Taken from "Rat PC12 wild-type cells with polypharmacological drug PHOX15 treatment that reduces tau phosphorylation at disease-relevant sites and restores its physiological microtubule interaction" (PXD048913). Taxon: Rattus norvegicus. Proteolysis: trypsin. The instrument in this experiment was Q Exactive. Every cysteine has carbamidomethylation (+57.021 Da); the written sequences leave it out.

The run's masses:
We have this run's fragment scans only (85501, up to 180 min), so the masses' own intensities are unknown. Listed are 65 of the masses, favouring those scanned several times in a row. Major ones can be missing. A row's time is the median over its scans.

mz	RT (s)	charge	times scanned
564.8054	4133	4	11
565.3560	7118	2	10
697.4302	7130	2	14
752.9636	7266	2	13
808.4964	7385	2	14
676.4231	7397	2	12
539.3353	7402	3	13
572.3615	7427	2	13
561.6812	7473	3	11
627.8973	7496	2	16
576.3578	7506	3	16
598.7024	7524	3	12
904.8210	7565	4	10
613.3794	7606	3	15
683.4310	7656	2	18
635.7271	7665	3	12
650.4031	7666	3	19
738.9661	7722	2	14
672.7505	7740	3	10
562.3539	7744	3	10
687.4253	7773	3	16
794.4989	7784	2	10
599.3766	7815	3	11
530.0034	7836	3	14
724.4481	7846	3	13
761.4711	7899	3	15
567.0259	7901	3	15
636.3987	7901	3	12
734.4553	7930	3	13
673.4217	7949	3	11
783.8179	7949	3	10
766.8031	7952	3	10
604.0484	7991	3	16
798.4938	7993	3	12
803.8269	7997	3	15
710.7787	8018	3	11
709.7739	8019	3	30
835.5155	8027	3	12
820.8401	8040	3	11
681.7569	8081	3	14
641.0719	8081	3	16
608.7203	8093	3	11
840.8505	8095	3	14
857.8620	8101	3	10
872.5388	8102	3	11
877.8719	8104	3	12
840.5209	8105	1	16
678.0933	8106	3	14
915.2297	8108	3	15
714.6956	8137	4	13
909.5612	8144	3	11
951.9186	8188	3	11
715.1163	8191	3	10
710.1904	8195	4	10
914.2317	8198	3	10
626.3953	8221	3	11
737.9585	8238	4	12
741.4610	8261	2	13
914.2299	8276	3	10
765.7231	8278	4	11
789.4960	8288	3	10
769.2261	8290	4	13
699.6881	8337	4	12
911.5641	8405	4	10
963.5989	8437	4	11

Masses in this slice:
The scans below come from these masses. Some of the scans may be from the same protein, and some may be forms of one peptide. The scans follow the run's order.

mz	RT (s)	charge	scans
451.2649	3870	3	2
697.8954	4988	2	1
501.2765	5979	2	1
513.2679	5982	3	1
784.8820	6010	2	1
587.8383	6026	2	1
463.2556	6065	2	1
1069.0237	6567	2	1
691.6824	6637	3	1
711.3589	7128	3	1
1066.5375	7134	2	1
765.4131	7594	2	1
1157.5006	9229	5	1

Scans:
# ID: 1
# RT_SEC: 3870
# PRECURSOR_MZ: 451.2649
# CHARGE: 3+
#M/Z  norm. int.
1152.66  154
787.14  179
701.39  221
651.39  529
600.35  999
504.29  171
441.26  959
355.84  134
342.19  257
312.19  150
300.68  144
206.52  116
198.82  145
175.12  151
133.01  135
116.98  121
Ion assignments: 175.12 -> y1 +R, 600.35 -> y5, 300.68 -> y5(2+), 342.19 -> b3 +RNA, 441.26 -> b4 +V, 651.39 -> b6 +PI
Suggested sequence: RNAVPITPTLNR - 0.90

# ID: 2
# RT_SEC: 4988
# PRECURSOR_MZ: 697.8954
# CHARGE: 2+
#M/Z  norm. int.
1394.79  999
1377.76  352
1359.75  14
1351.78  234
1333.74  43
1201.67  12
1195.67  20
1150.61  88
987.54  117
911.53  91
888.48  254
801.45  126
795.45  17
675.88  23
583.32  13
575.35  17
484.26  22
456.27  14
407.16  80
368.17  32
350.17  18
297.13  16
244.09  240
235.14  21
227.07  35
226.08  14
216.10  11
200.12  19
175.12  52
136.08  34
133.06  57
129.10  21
Ion assignments: 175.12 -> y1 +R, 911.53 -> y8, 456.27 -> y8(2+), 1195.67 -> y11 +NAV, 200.12 -> b1 +(+43.01)-R, 484.26 -> b4 +NAV, 795.45 -> b7 +PIT, 583.32 -> y5-17, 297.13 -> b2-17, 368.17 -> b3-17, 1394.79 -> p
Suggested sequence: (+43.01)-RNAVPITPTLNR - 0.40

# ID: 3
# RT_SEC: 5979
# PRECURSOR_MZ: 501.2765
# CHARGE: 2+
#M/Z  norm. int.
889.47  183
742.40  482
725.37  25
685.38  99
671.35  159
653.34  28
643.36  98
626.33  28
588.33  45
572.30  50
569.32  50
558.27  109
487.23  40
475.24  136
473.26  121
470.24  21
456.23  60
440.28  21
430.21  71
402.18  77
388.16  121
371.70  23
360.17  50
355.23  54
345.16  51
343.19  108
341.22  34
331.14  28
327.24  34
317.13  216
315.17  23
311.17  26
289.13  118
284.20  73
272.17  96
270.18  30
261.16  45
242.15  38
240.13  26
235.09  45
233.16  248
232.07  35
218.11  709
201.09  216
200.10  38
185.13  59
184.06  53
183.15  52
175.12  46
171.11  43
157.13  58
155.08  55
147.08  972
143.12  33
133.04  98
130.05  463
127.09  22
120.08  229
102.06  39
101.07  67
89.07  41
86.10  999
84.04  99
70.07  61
Ion assignments: 147.08 -> y1 +Q, 218.11 -> y2 +A, 185.13 -> b2 +LA, 345.16 -> b3 +C, 402.18 -> b4 +G, 671.35 -> b7 +VIG, 130.05 -> y1-17, 200.10 -> y2-18, 201.09 -> y2-17, 653.34 -> b7-18, 157.13 -> a2, 643.36 -> a7, 143.12 -> IG-28 internal, 171.11 -> IG internal, 232.07 -> AC internal, 242.15 -> GIA internal, 270.18 -> GVI internal, 284.20 -> IGI internal, 317.13 -> CGV internal, 355.23 -> IGIA internal, 388.16 -> ACGV internal, 430.21 -> CGVI internal, 84.04 -> immonium Q-17, 86.10 -> immonium L/I, 101.07 -> immonium Q, 133.04 -> immonium C(cam)
Suggested sequence: LACGVIGIAQ - 0.80

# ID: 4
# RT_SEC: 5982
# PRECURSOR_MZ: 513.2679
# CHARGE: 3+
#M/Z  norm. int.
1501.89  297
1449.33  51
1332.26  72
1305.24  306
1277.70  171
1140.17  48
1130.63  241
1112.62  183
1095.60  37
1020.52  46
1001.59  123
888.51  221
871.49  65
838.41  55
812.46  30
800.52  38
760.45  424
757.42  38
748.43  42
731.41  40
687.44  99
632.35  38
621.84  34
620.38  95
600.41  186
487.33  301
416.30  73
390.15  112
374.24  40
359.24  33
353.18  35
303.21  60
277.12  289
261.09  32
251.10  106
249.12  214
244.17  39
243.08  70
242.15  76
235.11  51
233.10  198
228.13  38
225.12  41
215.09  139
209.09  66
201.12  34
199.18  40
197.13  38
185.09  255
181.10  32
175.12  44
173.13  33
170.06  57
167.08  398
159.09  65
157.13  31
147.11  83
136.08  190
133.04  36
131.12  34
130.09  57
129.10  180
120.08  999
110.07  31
Ion assignments: 147.11 -> y1 +K, 303.21 -> y2 +R, 416.30 -> y3 +L, 487.33 -> y4 +A, 600.41 -> y5 +L, 760.45 -> y6 +C, 888.51 -> y7 +Q, 1001.59 -> y8 +L, 1130.63 -> y9 +E, 1277.70 -> y10 +F, 261.09 -> b2 +EM, 129.10 -> y1-18, 130.09 -> y1-17, 871.49 -> y7-17, 1112.62 -> y9-18, 243.08 -> b2-18, 390.15 -> b3-18, 233.10 -> a2, 242.15 -> LQ internal, 249.12 -> FE-28 internal, 277.12 -> FE internal, 120.08 -> immonium F, 133.04 -> immonium C(cam)
Suggested sequence: EMFELQCLALRK - 0.99

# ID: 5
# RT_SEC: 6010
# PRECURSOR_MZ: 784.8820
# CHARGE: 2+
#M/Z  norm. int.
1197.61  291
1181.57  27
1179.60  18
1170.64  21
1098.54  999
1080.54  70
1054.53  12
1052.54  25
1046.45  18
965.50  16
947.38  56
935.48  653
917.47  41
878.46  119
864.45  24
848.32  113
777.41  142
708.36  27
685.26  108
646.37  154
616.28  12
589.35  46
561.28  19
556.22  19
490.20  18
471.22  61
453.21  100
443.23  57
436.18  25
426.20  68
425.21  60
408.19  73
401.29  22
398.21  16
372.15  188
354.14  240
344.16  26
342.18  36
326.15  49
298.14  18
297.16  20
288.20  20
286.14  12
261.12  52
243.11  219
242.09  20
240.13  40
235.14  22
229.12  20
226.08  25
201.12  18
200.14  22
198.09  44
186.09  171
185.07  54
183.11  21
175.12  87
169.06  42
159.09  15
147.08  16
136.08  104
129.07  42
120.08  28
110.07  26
Ion assignments: 175.12 -> y1 +R, 288.20 -> y2 +I, 401.29 -> y3 +L, 589.35 -> y5 +GM, 646.37 -> y6 +G, 777.41 -> y7 +M, 878.46 -> y8 +T, 935.48 -> y9 +G, 1098.54 -> y10 +Y, 1197.61 -> y11 +V, 372.15 -> b4, 471.22 -> b5 +V, 917.47 -> y9-18, 1080.54 -> y10-18, 1179.60 -> y11-18, 169.06 -> b2-18, 226.08 -> b3-18, 354.14 -> b4-18, 453.21 -> b5-18, 616.28 -> b6-18, 344.16 -> a4, 443.23 -> a5, 186.09 -> GQ internal, 243.11 -> GGQ internal, 342.18 -> GGQV internal, 136.08 -> immonium Y
Suggested sequence: EGGQVYGTMGGMLIR - 0.99

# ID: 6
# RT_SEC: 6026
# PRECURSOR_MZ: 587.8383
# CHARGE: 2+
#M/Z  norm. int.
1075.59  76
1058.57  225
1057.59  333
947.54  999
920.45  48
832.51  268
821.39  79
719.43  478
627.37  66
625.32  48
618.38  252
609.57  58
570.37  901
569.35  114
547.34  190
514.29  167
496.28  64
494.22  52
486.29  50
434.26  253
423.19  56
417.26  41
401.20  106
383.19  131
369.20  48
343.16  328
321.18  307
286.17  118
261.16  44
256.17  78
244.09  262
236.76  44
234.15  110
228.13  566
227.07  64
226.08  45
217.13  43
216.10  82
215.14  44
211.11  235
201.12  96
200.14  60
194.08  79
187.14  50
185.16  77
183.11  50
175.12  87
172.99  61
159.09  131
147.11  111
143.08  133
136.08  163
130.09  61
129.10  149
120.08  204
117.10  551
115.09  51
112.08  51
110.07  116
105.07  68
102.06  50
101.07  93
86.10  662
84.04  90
Ion assignments: 147.11 -> y1 +K, 234.15 -> y2 +S, 321.18 -> y3 +S, 434.26 -> y4 +L, 547.34 -> y5 +L, 618.38 -> y6 +A, 719.43 -> y7 +T, 832.51 -> y8 +L, 947.54 -> y9 +D, 228.13 -> b2 +VQ, 343.16 -> b3 +D, 129.10 -> y1-18, 130.09 -> y1-17, 1057.59 -> y10-18, 1058.57 -> y10-17, 211.11 -> b2-17, 200.14 -> a2, 183.11 -> LS-18 internal, 187.14 -> LT-28 internal, 201.12 -> LS internal, 215.14 -> LT internal, 216.10 -> QD-28 internal, 244.09 -> QD internal, 286.17 -> LTA internal, 401.20 -> DLTA internal, 84.04 -> immonium Q-17, 86.10 -> immonium L/I, 101.07 -> immonium Q
Suggested sequence: VQDLTALLSSK - 0.99

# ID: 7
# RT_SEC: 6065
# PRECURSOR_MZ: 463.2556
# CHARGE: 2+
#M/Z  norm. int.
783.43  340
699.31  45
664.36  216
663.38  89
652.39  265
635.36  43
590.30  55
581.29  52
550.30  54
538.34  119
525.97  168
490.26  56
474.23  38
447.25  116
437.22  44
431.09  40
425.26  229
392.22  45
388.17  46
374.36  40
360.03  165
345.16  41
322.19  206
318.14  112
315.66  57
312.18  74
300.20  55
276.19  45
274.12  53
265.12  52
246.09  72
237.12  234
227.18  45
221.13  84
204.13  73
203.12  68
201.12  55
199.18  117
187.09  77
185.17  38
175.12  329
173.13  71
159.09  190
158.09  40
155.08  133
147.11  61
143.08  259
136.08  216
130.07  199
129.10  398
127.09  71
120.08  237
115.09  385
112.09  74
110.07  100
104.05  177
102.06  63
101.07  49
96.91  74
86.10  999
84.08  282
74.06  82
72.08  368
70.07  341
Ion assignments: 175.12 -> y1 +R, 312.18 -> y2 +H, 425.26 -> y3 +L, 538.34 -> y4 +I, 652.39 -> y5 +N, 783.43 -> y6 +M, 392.22 -> y6(2+), 143.08 -> b1 +(+43.01)-V, 274.12 -> b2 +M, 388.17 -> b3 +N, 158.09 -> y1-17, 635.36 -> y5-17, 115.09 -> a1, 199.18 -> IL-28 internal, 227.18 -> IL internal, 246.09 -> MN internal, 72.08 -> immonium V, 86.10 -> immonium L/I, 104.05 -> immonium M, 110.07 -> immonium H, 112.09 -> immonium R-17
Suggested sequence: (+43.01)-VMNILHR - 0.85

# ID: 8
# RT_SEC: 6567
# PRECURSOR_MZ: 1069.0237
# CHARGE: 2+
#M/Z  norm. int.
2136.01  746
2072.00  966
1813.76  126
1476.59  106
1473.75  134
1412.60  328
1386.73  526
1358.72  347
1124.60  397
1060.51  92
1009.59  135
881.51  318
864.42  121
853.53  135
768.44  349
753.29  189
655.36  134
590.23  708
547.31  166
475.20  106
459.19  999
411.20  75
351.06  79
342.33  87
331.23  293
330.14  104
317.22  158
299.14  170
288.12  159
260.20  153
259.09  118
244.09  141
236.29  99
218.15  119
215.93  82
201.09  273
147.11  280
Ion assignments: 655.36 -> b6, 768.44 -> b7 +L, 881.51 -> b8 +L, 1009.59 -> b9 +Q, 1124.60 -> b10 +D, 1386.73 -> b12 +YV, 1473.75 -> b13 +S, 259.09 -> y2-18, 853.53 -> a8, 1060.51 -> p-17(2+), 288.12 -> SAE internal
Suggested sequence: RAEVQALLQDYVSTQSAEE - 0.90

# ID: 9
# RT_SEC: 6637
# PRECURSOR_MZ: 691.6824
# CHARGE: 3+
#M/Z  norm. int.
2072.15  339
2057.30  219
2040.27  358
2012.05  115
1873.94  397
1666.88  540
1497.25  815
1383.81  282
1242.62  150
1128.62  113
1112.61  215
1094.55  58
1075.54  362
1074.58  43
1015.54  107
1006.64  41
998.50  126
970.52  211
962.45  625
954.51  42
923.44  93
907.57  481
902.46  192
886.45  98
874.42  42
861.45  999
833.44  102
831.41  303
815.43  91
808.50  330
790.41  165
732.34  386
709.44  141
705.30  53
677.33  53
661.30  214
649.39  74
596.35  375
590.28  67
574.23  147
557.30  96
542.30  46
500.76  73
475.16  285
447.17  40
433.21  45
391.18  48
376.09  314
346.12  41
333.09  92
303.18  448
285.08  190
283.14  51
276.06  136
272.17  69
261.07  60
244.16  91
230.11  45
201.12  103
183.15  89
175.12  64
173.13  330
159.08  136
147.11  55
Ion assignments: 175.12 -> y1 +R, 303.18 -> y2 +Q, 661.30 -> y5 +GWD, 732.34 -> y6 +A, 831.41 -> y7 +V, 962.45 -> y8 +M, 1075.54 -> y9 +L, 677.33 -> b5, 790.41 -> b6 +L, 861.45 -> b7 +A, 998.50 -> b8 +H, 1242.62 -> b10 +LM, 1094.55 -> b9-17, 970.52 -> a8
Suggested sequence: YREDLLAHLMVAGWDQR - 0.99

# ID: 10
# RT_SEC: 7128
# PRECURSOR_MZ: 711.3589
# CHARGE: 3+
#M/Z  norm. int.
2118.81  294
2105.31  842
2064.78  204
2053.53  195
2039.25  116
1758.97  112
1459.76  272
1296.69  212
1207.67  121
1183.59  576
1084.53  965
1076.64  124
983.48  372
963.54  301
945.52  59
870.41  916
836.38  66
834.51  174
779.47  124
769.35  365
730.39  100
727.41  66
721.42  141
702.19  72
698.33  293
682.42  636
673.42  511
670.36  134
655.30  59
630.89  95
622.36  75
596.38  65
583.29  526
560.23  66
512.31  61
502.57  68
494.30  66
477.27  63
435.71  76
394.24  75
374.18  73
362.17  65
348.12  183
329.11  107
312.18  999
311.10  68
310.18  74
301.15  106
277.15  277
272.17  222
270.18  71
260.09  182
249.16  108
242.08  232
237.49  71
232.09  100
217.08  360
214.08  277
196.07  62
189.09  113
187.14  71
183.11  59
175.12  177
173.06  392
Ion assignments: 175.12 -> y1 +R, 312.18 -> y2 +H, 583.29 -> y5 +GVD, 698.33 -> y6 +D, 769.35 -> y7 +A, 870.41 -> y8 +T, 435.71 -> y8(2+), 983.48 -> y9 +I, 1084.53 -> y10 +T, 1183.59 -> y11 +V, 1296.69 -> y12 +L, 1459.76 -> y13 +Y, 730.39 -> y13(2+), 173.06 -> b2 +DG, 260.09 -> b3 +S, 560.23 -> b7, 836.38 -> b9 +IY, 242.08 -> b3-18, 329.11 -> b4-18, 655.30 -> b8-18, 232.09 -> a3, 249.16 -> IY-28 internal, 270.18 -> GVI internal, 277.15 -> IY internal, 301.15 -> SGGV internal, 477.27 -> YLVT internal
Suggested sequence: DGSSGGVIYLVTITADGVDHR - 0.99

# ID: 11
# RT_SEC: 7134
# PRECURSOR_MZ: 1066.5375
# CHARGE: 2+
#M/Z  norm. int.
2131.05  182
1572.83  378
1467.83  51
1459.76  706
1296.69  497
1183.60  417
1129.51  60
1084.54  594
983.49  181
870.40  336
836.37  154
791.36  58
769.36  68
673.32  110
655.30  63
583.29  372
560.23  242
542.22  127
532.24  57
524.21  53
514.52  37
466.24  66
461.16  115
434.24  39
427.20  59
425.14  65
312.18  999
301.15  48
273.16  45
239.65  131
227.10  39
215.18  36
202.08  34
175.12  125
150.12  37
Same neutral mass as scan 10, at another charge and at about the same time. Shared peaks include that scan's y5, y7, y8, y9, y10, y11, y12 and y13.
Ion assignments: 175.12 -> y1 +R, 312.18 -> y2 +H, 427.20 -> y3 +D, 583.29 -> y5 +GV, 769.36 -> y7 +AD, 870.40 -> y8 +T, 983.49 -> y9 +I, 1084.54 -> y10 +T, 1183.60 -> y11 +V, 1296.69 -> y12 +L, 1459.76 -> y13 +Y, 1572.83 -> y14 +I, 461.16 -> b6, 560.23 -> b7 +V, 673.32 -> b8 +I, 836.37 -> b9 +Y, 542.22 -> b7-18, 655.30 -> b8-18, 532.24 -> a7, 202.08 -> SGG internal, 301.15 -> SGGV internal
Suggested sequence: DGSSGGVIYLVTITADGVDHR - 0.99

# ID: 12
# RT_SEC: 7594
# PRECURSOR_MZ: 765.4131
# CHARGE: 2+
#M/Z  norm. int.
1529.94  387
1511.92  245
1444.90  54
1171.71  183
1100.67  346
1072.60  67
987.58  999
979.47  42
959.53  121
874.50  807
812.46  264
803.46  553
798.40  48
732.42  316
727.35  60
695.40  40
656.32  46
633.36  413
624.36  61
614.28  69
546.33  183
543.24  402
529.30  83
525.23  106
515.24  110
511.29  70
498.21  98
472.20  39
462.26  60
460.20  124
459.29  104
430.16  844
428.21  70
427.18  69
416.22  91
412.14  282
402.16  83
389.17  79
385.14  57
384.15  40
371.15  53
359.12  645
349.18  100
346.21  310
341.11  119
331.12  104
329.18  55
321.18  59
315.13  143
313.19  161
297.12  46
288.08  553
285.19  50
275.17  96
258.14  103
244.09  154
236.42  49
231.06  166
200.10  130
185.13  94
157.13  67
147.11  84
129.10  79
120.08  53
Ion assignments: 147.11 -> y1 +K, 275.17 -> y2 +Q, 346.21 -> y3 +A, 459.29 -> y4 +I, 546.33 -> y5 +S, 633.36 -> y6 +S, 732.42 -> y7 +V, 803.46 -> y8 +A, 874.50 -> y9 +A, 987.58 -> y10 +L, 1100.67 -> y11 +I, 1171.71 -> y12 +A, 231.06 -> b2 +DD, 288.08 -> b3 +G, 359.12 -> b4 +A, 430.16 -> b5 +A, 543.24 -> b6 +I, 656.32 -> b7 +L, 798.40 -> b9 +AA, 129.10 -> y1-18, 258.14 -> y2-17, 329.18 -> y3-17, 529.30 -> y5-17, 341.11 -> b4-18, 412.14 -> b5-18, 525.23 -> b6-18, 331.12 -> a4, 402.16 -> a5, 515.24 -> a6, 157.13 -> AI-28 internal, 185.13 -> AI internal, 200.10 -> AQ internal, 244.09 -> DGA internal, 313.19 -> IAQ internal, 315.13 -> DGAA internal
Suggested sequence: DDGAAILAAVSSIAQK - 0.99

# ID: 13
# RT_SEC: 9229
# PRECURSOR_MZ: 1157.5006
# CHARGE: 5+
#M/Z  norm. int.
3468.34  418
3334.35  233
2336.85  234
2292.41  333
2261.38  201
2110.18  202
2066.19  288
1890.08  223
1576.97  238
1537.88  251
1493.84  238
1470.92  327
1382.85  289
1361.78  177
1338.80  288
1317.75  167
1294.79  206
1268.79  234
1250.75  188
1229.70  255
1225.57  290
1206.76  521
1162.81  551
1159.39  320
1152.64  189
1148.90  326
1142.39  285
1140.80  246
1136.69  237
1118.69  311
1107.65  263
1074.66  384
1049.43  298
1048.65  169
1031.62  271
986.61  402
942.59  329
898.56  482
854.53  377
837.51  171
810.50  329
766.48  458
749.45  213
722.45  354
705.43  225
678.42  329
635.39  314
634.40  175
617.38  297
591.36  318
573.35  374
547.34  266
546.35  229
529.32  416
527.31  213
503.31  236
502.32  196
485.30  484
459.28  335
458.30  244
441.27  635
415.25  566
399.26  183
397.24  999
Ion assignments: no ion series assigned
Suggested sequence: not identified

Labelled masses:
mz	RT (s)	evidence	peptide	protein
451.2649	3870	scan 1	RNAVPITPTLNR	CSN1S2 of Bos taurus, a contaminant
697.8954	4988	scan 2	(+43.01)-RNAVPITPTLNR (only a guess)	CSN1S2 of Bos taurus, a contaminant, if the peptide is right
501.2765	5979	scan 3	LACGVIGIAQ (uncertain)	Sod1, if the peptide is right
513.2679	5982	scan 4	EMFELQCLALRK	Card9
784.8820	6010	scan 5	EGGQVYGTMGGMLIR	Psmb9
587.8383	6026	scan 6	VQDLTALLSSK	Card9
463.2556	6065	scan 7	(+43.01)-VMNILHR	Ndufs1
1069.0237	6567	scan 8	RAEVQALLQDYVSTQSAEE	Aarsd1
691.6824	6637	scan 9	YREDLLAHLMVAGWDQR	a variant or close relative of Psmb9
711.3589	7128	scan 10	DGSSGGVIYLVTITADGVDHR	Psmb9
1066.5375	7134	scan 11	DGSSGGVIYLVTITADGVDHR	Psmb9
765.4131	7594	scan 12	DDGAAILAAVSSIAQK	Ndufs1
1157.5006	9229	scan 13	not assigned	-

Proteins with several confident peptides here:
- Scans 4 and 6: 2 peptides of Caspase recruitment domain-containing protein 9 (Card9, Q9EPY0). These scans cover residues 130-140 and 323-334 of its 536 residues.
- Scans 5, 9, 10 and 11: 3 peptides of Proteasome subunit beta type-9 (Psmb9, P28077) or of its close relatives.
- Scans 7 and 12: 2 peptides of NADH-ubiquinone oxidoreductase 75 kDa subunit, mitochondrial (Ndufs1, Q66HF1). These scans cover residues 484-499 and 512-518 of its 727 residues.